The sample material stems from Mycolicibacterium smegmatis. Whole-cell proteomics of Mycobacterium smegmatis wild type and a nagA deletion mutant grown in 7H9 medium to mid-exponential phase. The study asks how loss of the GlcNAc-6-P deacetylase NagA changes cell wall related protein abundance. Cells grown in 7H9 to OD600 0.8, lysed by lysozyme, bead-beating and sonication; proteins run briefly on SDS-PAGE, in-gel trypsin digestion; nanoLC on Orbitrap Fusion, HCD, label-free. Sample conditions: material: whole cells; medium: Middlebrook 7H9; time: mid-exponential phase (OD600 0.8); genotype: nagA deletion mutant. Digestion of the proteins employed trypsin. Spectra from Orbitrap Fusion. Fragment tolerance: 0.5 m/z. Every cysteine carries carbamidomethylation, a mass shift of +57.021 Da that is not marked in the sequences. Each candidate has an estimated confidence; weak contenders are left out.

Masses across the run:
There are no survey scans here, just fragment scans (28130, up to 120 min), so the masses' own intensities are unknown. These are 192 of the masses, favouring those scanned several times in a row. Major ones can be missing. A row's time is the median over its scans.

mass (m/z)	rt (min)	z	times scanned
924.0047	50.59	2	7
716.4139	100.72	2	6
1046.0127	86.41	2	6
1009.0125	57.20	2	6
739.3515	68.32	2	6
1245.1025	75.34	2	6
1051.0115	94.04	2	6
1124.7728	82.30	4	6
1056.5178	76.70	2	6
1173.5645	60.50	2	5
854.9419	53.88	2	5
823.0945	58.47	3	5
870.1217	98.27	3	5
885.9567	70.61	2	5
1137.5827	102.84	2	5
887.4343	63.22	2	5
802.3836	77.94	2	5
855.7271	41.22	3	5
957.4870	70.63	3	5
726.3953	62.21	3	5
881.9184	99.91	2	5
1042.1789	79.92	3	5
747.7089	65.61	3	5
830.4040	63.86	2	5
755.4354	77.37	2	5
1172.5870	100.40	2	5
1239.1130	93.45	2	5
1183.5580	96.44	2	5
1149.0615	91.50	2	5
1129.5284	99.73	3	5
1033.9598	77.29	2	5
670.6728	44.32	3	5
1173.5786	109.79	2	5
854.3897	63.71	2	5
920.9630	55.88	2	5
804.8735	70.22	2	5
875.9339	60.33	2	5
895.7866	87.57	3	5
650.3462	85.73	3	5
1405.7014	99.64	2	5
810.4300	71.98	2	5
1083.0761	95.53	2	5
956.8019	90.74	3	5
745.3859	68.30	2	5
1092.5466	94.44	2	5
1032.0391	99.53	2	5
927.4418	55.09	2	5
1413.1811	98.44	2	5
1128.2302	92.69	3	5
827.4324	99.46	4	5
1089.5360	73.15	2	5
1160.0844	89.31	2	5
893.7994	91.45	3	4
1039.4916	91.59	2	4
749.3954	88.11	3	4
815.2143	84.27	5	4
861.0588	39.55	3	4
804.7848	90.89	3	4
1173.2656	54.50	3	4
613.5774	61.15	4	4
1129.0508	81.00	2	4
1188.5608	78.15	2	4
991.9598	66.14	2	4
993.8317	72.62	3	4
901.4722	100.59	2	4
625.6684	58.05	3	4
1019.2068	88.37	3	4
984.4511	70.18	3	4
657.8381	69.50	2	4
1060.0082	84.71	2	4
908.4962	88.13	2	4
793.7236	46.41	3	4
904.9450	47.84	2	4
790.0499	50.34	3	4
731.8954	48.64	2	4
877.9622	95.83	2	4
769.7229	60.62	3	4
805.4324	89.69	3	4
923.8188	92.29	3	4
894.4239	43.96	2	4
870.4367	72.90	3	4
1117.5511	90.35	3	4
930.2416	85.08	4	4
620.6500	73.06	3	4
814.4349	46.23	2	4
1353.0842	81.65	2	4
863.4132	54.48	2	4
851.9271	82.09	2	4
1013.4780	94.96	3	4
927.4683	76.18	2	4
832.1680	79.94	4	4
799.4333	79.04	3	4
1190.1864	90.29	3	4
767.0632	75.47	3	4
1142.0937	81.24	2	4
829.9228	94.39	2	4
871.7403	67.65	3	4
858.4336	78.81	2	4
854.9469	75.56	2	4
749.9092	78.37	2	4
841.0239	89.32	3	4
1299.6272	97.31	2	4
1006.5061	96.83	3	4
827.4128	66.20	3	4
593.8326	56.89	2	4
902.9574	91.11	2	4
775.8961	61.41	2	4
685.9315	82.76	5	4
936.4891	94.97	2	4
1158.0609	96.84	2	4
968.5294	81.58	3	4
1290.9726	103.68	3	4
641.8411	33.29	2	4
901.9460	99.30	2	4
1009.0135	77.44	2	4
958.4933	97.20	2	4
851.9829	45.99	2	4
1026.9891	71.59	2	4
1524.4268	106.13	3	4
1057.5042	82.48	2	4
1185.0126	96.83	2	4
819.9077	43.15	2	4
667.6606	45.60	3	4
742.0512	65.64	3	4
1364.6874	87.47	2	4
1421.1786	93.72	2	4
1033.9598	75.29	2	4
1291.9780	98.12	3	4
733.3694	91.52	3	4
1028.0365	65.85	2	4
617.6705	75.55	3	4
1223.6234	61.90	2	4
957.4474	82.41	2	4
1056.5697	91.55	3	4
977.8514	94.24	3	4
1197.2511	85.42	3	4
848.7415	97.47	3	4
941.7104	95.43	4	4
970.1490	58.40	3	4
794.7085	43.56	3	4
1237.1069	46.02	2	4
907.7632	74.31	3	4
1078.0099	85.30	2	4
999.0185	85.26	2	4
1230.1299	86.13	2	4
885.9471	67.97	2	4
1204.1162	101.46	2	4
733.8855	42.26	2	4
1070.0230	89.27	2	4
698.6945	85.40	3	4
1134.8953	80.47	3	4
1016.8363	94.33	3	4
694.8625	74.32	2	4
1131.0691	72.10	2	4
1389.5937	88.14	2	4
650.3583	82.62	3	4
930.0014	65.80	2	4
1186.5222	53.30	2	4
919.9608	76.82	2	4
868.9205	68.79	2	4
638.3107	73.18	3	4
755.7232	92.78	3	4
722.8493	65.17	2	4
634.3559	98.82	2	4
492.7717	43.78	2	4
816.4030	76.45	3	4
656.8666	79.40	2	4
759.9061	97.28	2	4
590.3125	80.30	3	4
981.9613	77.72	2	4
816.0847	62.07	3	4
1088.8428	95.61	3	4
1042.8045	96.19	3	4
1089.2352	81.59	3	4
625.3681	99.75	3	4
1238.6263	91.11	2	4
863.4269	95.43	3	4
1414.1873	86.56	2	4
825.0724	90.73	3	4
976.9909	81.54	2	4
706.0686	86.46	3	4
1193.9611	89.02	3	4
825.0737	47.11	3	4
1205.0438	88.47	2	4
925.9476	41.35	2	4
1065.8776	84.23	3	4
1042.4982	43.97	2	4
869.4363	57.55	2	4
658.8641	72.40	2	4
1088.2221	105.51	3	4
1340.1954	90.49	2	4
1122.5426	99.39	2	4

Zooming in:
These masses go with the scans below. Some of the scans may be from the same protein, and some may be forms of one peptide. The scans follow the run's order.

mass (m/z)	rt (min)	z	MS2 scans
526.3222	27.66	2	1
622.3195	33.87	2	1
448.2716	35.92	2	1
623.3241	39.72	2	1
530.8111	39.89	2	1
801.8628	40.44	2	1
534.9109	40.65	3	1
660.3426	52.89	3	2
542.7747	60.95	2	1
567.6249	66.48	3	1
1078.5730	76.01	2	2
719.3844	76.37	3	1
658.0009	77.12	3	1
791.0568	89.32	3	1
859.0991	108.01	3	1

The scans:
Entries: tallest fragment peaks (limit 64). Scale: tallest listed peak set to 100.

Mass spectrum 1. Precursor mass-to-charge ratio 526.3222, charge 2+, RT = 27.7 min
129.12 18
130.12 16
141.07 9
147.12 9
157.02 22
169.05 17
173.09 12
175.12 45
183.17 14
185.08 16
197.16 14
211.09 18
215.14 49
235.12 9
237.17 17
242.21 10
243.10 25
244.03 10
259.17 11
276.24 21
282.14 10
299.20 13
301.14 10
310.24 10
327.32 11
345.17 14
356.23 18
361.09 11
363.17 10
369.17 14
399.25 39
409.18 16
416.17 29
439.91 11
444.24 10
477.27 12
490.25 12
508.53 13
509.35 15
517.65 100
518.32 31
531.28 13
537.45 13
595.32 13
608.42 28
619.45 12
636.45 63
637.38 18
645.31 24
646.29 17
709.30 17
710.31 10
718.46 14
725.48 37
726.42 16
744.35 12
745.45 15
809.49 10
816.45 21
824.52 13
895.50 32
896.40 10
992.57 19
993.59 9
Peak identities:
m/z 175.12: y1
m/z 416.17: y4
m/z 725.48: y7
m/z 363.17: y7 2+
m/z 824.52: y8
m/z 895.50: y9
m/z 327.32: b3
m/z 537.45: b5
m/z 636.45: b6
m/z 215.14: y2-NH3
m/z 301.14: y3-H2O
m/z 211.09: b2-NH3
m/z 310.24: b3-NH3
m/z 129.12: a1
m/z 299.20: a3
m/z 517.65: precursor-H2O 2+
m/z 637.38: b6 M+1
m/z 726.42: y7 M+1
m/z 896.40: y9 M+1
Sequence: RAVPLVPSGR [high]
Source protein: PLP-dependent aminotransferases (MSMEG_5725, A0R470)

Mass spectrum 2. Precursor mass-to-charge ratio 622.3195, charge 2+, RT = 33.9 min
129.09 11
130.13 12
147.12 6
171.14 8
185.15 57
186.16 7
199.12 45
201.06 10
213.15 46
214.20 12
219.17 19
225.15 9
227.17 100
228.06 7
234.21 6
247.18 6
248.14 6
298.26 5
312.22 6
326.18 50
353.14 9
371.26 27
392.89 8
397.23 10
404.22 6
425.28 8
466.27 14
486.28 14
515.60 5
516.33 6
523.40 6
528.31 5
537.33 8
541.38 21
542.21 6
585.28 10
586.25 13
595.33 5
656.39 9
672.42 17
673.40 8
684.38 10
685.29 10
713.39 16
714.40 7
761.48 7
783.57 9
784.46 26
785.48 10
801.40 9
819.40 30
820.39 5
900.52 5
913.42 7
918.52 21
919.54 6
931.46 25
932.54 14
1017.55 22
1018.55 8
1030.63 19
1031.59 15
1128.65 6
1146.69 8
Peak identities:
m/z 147.12: y1
m/z 234.21: y2
m/z 371.26: y3
m/z 486.28: y4
m/z 585.28: y5
m/z 672.42: y6
m/z 819.40: y7
m/z 918.52: y8
m/z 1017.55: y9
m/z 1146.69: y10
m/z 227.17: b2
m/z 326.18: b3
m/z 425.28: b4
m/z 129.09: y1-H2O
m/z 130.13: y1-NH3
m/z 353.14: y3-H2O
m/z 801.40: y7-H2O
m/z 900.52: y8-H2O
m/z 1128.65: y10-H2O
m/z 199.12: a2
m/z 298.26: a3
m/z 397.23: a4
m/z 673.40: y6 M+1
m/z 820.39: y7 M+1
m/z 919.54: y8 M+1
m/z 1018.55: y9 M+1
Sequence: PEVVFSVDHSK [high]
Source protein: Formamidase (MSMEI_5190, I7GF71)

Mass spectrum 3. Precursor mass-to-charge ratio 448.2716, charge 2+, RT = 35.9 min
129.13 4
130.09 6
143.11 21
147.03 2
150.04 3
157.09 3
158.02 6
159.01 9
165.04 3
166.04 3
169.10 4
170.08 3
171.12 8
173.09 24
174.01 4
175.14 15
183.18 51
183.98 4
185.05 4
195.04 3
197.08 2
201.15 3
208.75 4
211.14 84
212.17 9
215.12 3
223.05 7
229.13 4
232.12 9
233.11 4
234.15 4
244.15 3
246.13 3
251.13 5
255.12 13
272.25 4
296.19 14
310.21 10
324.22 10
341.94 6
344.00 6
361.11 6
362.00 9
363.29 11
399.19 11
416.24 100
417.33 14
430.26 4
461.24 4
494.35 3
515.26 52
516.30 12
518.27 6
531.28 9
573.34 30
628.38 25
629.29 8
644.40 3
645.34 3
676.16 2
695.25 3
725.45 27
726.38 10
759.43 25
Relative to scan 1, this peptide measures about 156.10 Da lighter. Shared peaks include scan 1's y1, y4 and y7. Shifted by that mass: that scan's b3 to 171.12 (b2 here).
Peak identities:
m/z 175.14: y1
m/z 232.12: y2
m/z 416.24: y4
m/z 515.26: y5
m/z 628.38: y6
m/z 725.45: y7
m/z 171.12: b2
m/z 157.09: y1-H2O
m/z 215.12: y2-NH3
m/z 399.19: y4-NH3
m/z 143.11: a2
m/z 363.29: b4-H2O or y7 2+
m/z 417.33: y4 M+1
m/z 516.30: y5 M+1
m/z 629.29: y6 M+1
m/z 726.38: y7 M+1
Sequence: AVPLVPSGR [high]
Source protein: PLP-dependent aminotransferases (MSMEG_5725, A0R470)

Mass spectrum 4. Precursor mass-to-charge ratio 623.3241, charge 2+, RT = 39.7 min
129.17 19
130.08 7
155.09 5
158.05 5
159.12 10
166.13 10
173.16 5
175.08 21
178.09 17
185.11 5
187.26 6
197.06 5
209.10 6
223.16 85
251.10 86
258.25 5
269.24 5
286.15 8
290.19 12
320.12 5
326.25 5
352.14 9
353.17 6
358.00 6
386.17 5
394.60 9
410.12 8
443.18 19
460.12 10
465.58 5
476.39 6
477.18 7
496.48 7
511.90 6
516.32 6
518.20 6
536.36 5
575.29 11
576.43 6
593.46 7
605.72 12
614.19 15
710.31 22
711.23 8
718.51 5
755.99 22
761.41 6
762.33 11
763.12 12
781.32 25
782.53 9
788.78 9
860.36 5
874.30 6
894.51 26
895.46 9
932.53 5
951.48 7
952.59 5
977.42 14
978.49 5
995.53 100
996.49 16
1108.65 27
Peak identities:
m/z 175.08: y1
m/z 460.12: y4
m/z 710.31: y6
m/z 781.32: y7
m/z 894.51: y8
m/z 995.53: y9
m/z 1108.65: y10
m/z 251.10: b2
m/z 352.14: b3
m/z 536.36: b5
m/z 158.05: y1-NH3
m/z 443.18: y4-NH3
m/z 977.42: y9-H2O
m/z 518.20: b5-H2O
m/z 223.16: a2
m/z 614.19: precursor-H2O 2+
m/z 711.23: y6 M+1
m/z 895.46: y8 M+1
m/z 996.49: y9 M+1
Sequence: HLTLASYPGMR [high]
Source protein: PLP-dependent aminotransferases (MSMEG_5725, A0R470)

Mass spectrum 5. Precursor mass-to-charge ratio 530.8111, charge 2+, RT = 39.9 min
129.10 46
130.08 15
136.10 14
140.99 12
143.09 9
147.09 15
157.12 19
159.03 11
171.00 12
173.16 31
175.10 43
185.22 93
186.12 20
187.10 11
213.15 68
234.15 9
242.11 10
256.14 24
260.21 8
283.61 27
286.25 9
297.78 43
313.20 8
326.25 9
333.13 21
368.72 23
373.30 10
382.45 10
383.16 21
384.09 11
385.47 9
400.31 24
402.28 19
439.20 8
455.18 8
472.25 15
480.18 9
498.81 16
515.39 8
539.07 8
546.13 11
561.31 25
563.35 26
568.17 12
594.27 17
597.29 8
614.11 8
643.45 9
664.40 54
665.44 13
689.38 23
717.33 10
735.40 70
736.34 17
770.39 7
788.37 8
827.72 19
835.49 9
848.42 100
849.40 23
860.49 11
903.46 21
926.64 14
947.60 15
Peak identities:
m/z 175.10: y1
m/z 400.31: y3
m/z 563.35: y4
m/z 664.40: y5
m/z 735.40: y6
m/z 848.42: y7
m/z 947.60: y8
m/z 213.15: b2
m/z 326.25: b3
m/z 157.12: y1-H2O
m/z 643.45: b6-H2O
m/z 185.22: a2
m/z 136.10: imm(Y)
m/z 665.44: y5 M+1
m/z 736.34: y6 M+1
m/z 849.40: y7 M+1
Sequence: IVIATYPQR [high]
Source protein: Pyridoxamine 5'-phosphate oxidase-related FMN-binding protein (MSMEI_6313, I7GGH2)

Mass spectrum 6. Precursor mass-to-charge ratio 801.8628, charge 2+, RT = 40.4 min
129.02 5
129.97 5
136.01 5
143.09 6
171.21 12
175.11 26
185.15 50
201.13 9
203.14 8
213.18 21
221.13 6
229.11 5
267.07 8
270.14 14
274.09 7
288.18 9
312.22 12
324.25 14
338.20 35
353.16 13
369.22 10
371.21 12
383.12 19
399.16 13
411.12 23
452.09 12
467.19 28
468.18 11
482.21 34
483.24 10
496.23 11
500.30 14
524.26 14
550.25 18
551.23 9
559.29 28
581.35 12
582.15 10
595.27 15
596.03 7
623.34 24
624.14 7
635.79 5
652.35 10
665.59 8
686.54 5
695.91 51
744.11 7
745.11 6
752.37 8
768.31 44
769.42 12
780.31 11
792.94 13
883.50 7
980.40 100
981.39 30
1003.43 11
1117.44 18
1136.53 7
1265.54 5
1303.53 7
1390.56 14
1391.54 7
Peak identities:
m/z 175.11: y1
m/z 338.20: y2
m/z 467.19: y3
m/z 768.31: y5
m/z 883.50: y6
m/z 980.40: y7
m/z 1117.44: y8
m/z 559.29: y8 2+
m/z 1303.53: y10
m/z 652.35: y10 2+
m/z 1390.56: y11
m/z 695.91: y11 2+
m/z 752.37: y12 2+
m/z 213.18: b2
m/z 623.34: b6
m/z 312.22: b6 2+
m/z 1136.53: b10
m/z 1265.54: b11
m/z 550.25: y8-H2O 2+
m/z 1003.43: b9-H2O
m/z 185.15: a2
m/z 595.27: a6
m/z 792.94: precursor-H2O 2+
m/z 136.01: imm(Y)
m/z 769.42: y5 M+1
m/z 981.39: y7 M+1
m/z 1391.54: y11 M+1
Sequence: VISGEHPDWDEYR [high]
Source protein: Pyridoxamine 5'-phosphate oxidase-related FMN-binding protein (MSMEI_6313, I7GGH2)

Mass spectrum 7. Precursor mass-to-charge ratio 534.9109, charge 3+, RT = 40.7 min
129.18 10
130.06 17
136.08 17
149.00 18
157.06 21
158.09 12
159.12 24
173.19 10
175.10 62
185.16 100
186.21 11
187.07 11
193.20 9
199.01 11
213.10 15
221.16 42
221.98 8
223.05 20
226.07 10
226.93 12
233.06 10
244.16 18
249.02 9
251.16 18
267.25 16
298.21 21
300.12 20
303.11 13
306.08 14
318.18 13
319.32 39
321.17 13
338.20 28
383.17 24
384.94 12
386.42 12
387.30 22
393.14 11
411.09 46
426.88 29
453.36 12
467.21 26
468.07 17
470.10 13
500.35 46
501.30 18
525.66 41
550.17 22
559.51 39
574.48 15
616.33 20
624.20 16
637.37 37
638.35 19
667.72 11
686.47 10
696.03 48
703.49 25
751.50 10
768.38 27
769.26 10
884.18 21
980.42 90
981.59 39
The same neutral mass as scan 6, at another charge and at about the same time. Shared peaks include scan 6's b2, y1, y2, y3, y5, y7, y8 2+ and y11 2+.
Peak identities:
m/z 175.10: y1
m/z 338.20: y2
m/z 467.21: y3
m/z 768.38: y5
m/z 980.42: y7
m/z 559.51: y8 2+
m/z 696.03: y11 2+
m/z 213.10: b2
m/z 300.12: b3
m/z 321.17: y2-NH3
m/z 185.16: a2
m/z 136.08: imm(Y)
m/z 159.12: imm(W)
m/z 769.26: y5 M+1
m/z 981.59: y7 M+1
Sequence: VISGEHPDWDEYR [high]
Source protein: Pyridoxamine 5'-phosphate oxidase-related FMN-binding protein (MSMEI_6313, I7GGH2)

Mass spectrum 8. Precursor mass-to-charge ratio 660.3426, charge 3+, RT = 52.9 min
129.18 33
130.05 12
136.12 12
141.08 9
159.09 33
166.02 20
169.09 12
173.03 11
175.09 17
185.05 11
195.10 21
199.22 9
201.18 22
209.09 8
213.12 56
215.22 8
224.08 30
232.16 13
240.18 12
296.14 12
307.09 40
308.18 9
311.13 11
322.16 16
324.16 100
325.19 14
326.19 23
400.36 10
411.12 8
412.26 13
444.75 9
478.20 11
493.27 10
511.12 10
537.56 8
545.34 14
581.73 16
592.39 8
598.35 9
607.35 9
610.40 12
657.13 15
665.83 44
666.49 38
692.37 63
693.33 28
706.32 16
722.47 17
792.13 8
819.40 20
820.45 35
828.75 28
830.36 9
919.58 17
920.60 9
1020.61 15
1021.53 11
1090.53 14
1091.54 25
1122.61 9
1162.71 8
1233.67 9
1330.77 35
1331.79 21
Peak identities:
m/z 175.09: y1
m/z 322.16: y2
m/z 692.37: y6
m/z 820.45: y7
m/z 919.58: y8
m/z 1020.61: y9
m/z 511.12: y9 2+
m/z 1091.54: y10
m/z 1162.71: y11
m/z 581.73: y11 2+
m/z 1233.67: y12
m/z 1330.77: y13
m/z 665.83: y13 2+
m/z 722.47: y14 2+
m/z 828.75: y16 2+
m/z 598.35: y17 3+
m/z 324.16: b2
m/z 444.75: b8 2+
m/z 537.56: y10-H2O 2+
m/z 819.40: y16-H2O 2+
m/z 592.39: y17-H2O 3+
m/z 296.14: a2
m/z 159.09: imm(W)
m/z 693.33: y6 M+1
m/z 920.60: y8 M+1
m/z 1021.53: y9 M+1
m/z 1331.79: y13 M+1
Sequence: WHPDIPAAATVKPGSEFR [high]
Source protein: Formamidase (MSMEI_5190, I7GF71)

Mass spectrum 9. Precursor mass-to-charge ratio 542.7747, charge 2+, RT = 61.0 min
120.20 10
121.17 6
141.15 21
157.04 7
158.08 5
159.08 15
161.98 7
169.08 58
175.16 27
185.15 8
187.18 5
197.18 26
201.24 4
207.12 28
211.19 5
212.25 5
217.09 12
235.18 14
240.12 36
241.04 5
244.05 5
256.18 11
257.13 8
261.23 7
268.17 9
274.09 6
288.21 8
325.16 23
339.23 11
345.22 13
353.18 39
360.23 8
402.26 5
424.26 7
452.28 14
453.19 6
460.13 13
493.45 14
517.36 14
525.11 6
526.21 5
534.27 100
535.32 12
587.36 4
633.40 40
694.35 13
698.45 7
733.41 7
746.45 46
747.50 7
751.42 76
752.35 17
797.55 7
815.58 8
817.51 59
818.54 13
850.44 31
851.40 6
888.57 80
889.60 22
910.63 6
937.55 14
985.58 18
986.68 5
Peak identities:
m/z 175.16: y1
m/z 274.09: y2
m/z 345.22: y3
m/z 694.35: y6
m/z 751.42: y7
m/z 850.44: y8
m/z 937.55: y9
m/z 235.18: b2
m/z 256.18: y2-H2O
m/z 733.41: y7-H2O
m/z 217.09: b2-H2O
m/z 207.12: a2
m/z 752.35: y7 M+1
m/z 851.40: y8 M+1
Sequence: FSVGSFDAVR [high]
Source protein: O-phosphoserine sulfhydrylase (cysM, A0R1X2)

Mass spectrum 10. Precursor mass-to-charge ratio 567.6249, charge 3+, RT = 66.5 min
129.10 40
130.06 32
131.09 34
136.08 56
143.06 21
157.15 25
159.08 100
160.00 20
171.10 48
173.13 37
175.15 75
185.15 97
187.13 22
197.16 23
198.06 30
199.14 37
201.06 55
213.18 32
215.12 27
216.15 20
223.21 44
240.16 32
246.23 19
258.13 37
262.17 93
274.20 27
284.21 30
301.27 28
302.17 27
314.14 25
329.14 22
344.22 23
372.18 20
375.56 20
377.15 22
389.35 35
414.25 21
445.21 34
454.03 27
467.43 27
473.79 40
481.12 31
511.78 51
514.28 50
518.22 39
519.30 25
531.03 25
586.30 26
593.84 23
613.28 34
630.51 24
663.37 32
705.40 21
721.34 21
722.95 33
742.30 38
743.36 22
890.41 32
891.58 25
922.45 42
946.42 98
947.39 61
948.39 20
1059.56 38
Peak identities:
m/z 175.15: y1
m/z 262.17: y2
m/z 377.15: y3
m/z 514.28: y4
m/z 613.28: y5
m/z 742.30: y6
m/z 445.21: y7 2+
m/z 946.42: y8
m/z 473.79: y8 2+
m/z 1059.56: y9
m/z 630.51: y11 2+
m/z 171.10: b2
m/z 258.13: b3
m/z 329.14: b4
m/z 157.15: y1-H2O
m/z 240.16: b3-H2O
m/z 143.06: a2
m/z 414.25: a5
m/z 743.36: y6 M+1
m/z 947.39: y8 M+1
Sequence: LGSALAEIGFEVHDSR [high]
Source protein: PLP-dependent aminotransferases (MSMEG_5725, A0R470)

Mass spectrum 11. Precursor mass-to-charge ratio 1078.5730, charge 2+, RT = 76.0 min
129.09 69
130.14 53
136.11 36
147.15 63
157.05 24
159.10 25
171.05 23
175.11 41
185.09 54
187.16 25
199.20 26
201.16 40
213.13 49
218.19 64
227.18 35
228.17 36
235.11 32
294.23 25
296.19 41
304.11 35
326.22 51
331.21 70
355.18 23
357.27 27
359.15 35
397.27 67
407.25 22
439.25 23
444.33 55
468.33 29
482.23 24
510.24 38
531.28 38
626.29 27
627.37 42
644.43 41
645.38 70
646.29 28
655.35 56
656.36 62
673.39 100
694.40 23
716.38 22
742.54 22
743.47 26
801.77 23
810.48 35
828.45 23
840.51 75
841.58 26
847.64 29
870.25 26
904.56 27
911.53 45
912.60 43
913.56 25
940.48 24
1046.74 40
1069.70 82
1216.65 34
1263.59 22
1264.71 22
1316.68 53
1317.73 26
Peak identities:
m/z 147.15: y1
m/z 218.19: y2
m/z 331.21: y3
m/z 444.33: y4
m/z 656.36: y6
m/z 743.47: y7
m/z 840.51: y8
m/z 911.53: y9
m/z 1216.65: y12
m/z 673.39: b6
m/z 940.48: b9
m/z 1316.68: b13
m/z 129.09: y1-H2O
m/z 304.11: b3-H2O
m/z 655.35: b6-H2O
m/z 294.23: a3
m/z 407.25: a4
m/z 645.38: a6
m/z 742.54: y15 2+ or a7
m/z 841.58: y8 M+1
m/z 1317.73: b13 M+1
Sequence: YTGITHPGLFGTAPSPDLLAK [high]
Source protein: Formamidase (MSMEI_5190, I7GF71)

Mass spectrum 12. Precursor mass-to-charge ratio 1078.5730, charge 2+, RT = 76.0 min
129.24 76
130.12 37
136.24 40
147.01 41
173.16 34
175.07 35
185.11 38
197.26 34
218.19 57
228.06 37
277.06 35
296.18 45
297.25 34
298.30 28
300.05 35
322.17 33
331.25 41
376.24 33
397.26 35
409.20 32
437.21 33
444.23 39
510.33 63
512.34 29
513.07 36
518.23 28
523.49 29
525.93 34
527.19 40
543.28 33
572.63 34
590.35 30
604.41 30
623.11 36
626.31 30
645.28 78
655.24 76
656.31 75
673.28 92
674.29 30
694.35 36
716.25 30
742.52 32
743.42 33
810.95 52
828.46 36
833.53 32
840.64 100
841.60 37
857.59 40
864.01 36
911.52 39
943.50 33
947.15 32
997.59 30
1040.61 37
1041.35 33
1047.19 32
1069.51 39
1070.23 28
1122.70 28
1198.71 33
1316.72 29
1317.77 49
The same precursor as scan 11 and at about the same time. Recurring here: that scan's b6, b13, y1, y2, y3, y4, y7 and y9.
Peak identities:
m/z 147.01: y1
m/z 218.19: y2
m/z 331.25: y3
m/z 444.23: y4
m/z 743.42: y7
m/z 911.52: y9
m/z 742.52: y15 2+
m/z 810.95: y16 2+
m/z 322.17: b3
m/z 673.28: b6
m/z 1316.72: b13
m/z 518.23: b5-H2O
m/z 655.24: b6-H2O
m/z 1070.23: precursor-NH3 2+
m/z 674.29: b6 M+1
Sequence: YTGITHPGLFGTAPSPDLLAK [high]
Source protein: Formamidase (MSMEI_5190, I7GF71)

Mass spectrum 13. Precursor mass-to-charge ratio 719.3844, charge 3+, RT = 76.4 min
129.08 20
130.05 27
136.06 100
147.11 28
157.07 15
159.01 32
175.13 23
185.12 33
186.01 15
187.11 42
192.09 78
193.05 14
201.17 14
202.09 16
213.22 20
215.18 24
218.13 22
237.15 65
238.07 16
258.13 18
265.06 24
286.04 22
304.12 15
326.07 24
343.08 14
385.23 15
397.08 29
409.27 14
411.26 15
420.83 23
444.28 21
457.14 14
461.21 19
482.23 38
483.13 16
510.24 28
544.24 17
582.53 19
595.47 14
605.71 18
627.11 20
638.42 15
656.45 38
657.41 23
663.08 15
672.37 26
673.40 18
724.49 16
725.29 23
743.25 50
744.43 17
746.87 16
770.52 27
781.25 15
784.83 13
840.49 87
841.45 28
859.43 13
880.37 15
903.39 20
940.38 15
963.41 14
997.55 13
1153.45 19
Same neutral mass as scan 11, in a different charge state and at about the same time. Recurring here: that scan's y1, y2, y4, y6, y7 and y8.
Peak identities:
m/z 147.11: y1
m/z 218.13: y2
m/z 444.28: y4
m/z 656.45: y6
m/z 743.25: y7
m/z 840.49: y8
m/z 420.83: y8 2+
m/z 265.06: b2
m/z 770.52: b7
m/z 544.24: b10 2+
m/z 129.08: y1-H2O
m/z 130.05: y1-NH3
m/z 638.42: y6-H2O
m/z 304.12: b3-H2O
m/z 237.15: a2
m/z 136.06: imm(Y)
m/z 744.43: y7 M+1
m/z 841.45: y8 M+1
Sequence: YTGITHPGLFGTAPSPDLLAK [high]
Source protein: Formamidase (MSMEI_5190, I7GF71)

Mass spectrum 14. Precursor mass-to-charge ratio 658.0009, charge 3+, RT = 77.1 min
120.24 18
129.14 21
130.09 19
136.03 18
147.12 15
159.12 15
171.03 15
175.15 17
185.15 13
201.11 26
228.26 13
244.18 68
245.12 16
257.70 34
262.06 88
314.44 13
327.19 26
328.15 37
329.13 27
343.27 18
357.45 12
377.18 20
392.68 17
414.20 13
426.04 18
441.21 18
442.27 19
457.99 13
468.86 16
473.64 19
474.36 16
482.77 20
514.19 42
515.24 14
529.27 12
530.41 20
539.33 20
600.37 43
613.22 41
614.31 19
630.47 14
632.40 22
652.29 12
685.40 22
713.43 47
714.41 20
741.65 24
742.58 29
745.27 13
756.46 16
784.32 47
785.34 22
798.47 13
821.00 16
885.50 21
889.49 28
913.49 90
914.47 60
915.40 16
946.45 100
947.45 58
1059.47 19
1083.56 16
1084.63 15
Relative to scan 10, this peptide measures about 271.13 Da heavier. Shared peaks include that scan's y1, y2, y3, y4, y5, y8, y9 and y11 2+. Shifted by that mass: scan 10's b2 to 442.27 (b4 here), b3 to 529.27 (b5 here), b4 to 600.37 (b6 here).
Peak identities:
m/z 175.15: y1
m/z 262.06: y2
m/z 377.18: y3
m/z 514.19: y4
m/z 257.70: y4 2+
m/z 613.22: y5
m/z 889.49: y7
m/z 946.45: y8
m/z 1059.47: y9
m/z 530.41: y9 2+
m/z 630.47: y11 2+
m/z 442.27: b4
m/z 529.27: b5
m/z 600.37: b6
m/z 713.43: b7
m/z 357.45: b7 2+
m/z 784.32: b8
m/z 392.68: b8 2+
m/z 913.49: b9
m/z 1083.56: b11
m/z 798.47: b15 2+
m/z 244.18: a2
m/z 652.29: precursor-H2O 3+
m/z 120.24: imm(F)
m/z 515.24: y4 M+1
m/z 614.31: y5 M+1
m/z 714.41: b7 M+1
m/z 785.34: b8 M+1
m/z 914.47: b9 M+1
m/z 947.45: y8 M+1
Sequence: DRLGSALAEIGFEVHDSR [high]
Source protein: PLP-dependent aminotransferases (MSMEG_5725, A0R470)

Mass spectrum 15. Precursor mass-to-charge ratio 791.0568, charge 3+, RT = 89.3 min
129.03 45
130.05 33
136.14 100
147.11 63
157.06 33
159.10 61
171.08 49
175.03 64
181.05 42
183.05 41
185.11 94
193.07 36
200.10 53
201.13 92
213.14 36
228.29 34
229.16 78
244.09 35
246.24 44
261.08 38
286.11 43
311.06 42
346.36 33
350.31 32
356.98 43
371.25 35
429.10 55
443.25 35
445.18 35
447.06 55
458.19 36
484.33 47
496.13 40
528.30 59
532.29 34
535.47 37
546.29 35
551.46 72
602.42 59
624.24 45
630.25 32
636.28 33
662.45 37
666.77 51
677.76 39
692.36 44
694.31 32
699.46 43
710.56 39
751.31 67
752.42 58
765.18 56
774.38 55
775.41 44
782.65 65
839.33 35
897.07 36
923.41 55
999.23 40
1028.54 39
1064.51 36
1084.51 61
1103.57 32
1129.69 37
Peak identities:
m/z 175.03: y1
m/z 551.46: y5
m/z 923.41: y9
m/z 751.31: y15 2+
m/z 1129.69: y23 2+
m/z 229.16: b2
m/z 286.11: b3
m/z 201.13: a2
Sequence: LDGADTALLHAVAAEEGSVSTGMR [fairly high]
Source protein: ChsH2 C-terminal OB-fold domain-containing protein (MSMEI_5761, I7FLK4)

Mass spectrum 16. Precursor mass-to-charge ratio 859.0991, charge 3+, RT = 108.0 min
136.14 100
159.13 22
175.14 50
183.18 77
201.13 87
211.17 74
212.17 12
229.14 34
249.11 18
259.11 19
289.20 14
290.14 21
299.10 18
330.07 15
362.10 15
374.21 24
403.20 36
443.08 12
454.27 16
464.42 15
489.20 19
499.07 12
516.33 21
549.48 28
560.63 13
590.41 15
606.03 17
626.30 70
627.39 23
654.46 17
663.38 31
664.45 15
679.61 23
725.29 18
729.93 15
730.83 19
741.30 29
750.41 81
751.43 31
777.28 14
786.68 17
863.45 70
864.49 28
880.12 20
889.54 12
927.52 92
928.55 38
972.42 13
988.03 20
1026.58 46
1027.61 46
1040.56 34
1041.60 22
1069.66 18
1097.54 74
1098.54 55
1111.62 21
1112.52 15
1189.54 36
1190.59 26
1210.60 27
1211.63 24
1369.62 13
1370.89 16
Peak identities:
m/z 175.14: y1
m/z 289.20: y2
m/z 489.20: y4
m/z 626.30: y5
m/z 741.30: y6
m/z 927.52: y8
m/z 464.42: y8 2+
m/z 1040.56: y9
m/z 1097.54: y10
m/z 549.48: y10 2+
m/z 1210.60: y11
m/z 606.03: y11 2+
m/z 679.61: y12 2+
m/z 729.93: y13 2+
m/z 786.68: y14 2+
m/z 229.14: b2
m/z 201.13: a2
m/z 136.14: imm(Y)
m/z 159.13: imm(W)
m/z 627.39: y5 M+1
m/z 928.55: y8 M+1
m/z 1041.60: y9 M+1
m/z 1098.54: y10 M+1
m/z 1211.63: y11 M+1
Sequence: VEPLYSEWLTFIGISVDHAENR [high]
Source protein: Formamidase (MSMEI_5190, I7GF71)

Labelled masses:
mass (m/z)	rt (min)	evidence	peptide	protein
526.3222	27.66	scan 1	RAVPLVPSGR	PLP-dependent aminotransferases (A0R470)
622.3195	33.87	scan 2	PEVVFSVDHSK	Formamidase (I7GF71)
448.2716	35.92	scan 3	AVPLVPSGR	PLP-dependent aminotransferases (A0R470)
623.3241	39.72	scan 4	HLTLASYPGMR	PLP-dependent aminotransferases (A0R470)
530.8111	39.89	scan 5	IVIATYPQR	Pyridoxamine 5'-phosphate oxidase-related FMN-binding protein (I7GGH2)
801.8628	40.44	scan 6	VISGEHPDWDEYR	Pyridoxamine 5'-phosphate oxidase-related FMN-binding protein (I7GGH2)
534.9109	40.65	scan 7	VISGEHPDWDEYR	Pyridoxamine 5'-phosphate oxidase-related FMN-binding protein (I7GGH2)
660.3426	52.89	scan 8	WHPDIPAAATVKPGSEFR	Formamidase (I7GF71)
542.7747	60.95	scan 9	FSVGSFDAVR	cysM
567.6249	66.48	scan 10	LGSALAEIGFEVHDSR	PLP-dependent aminotransferases (A0R470)
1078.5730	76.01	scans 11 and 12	YTGITHPGLFGTAPSPDLLAK	Formamidase (I7GF71)
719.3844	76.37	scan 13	YTGITHPGLFGTAPSPDLLAK	Formamidase (I7GF71)
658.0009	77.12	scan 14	DRLGSALAEIGFEVHDSR	PLP-dependent aminotransferases (A0R470)
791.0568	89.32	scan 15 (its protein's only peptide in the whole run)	LDGADTALLHAVAAEEGSVSTGMR	ChsH2 C-terminal OB-fold domain-containing protein (I7FLK4) (rests on one peptide)
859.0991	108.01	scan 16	VEPLYSEWLTFIGISVDHAENR	Formamidase (I7GF71)

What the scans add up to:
- Scans 1, 3, 4, 10 and 14: 5 peptides of PLP-dependent aminotransferases (MSMEG_5725, A0R470). These scans cover residues 134-143, 211-221 and 296-313 of its 390 residues.
- Scans 2, 8, 11, 12, 13 and 16: 4 peptides of Formamidase (MSMEI_5190, I7GF71). These scans cover residues 2-12, 25-42, 154-174 and 307-328 of its 415 residues.
- Scans 5, 6 and 7: 2 peptides of Pyridoxamine 5'-phosphate oxidase-related FMN-binding protein (MSMEI_6313, I7GGH2). These scans cover residues 52-60 and 110-122 of its 151 residues.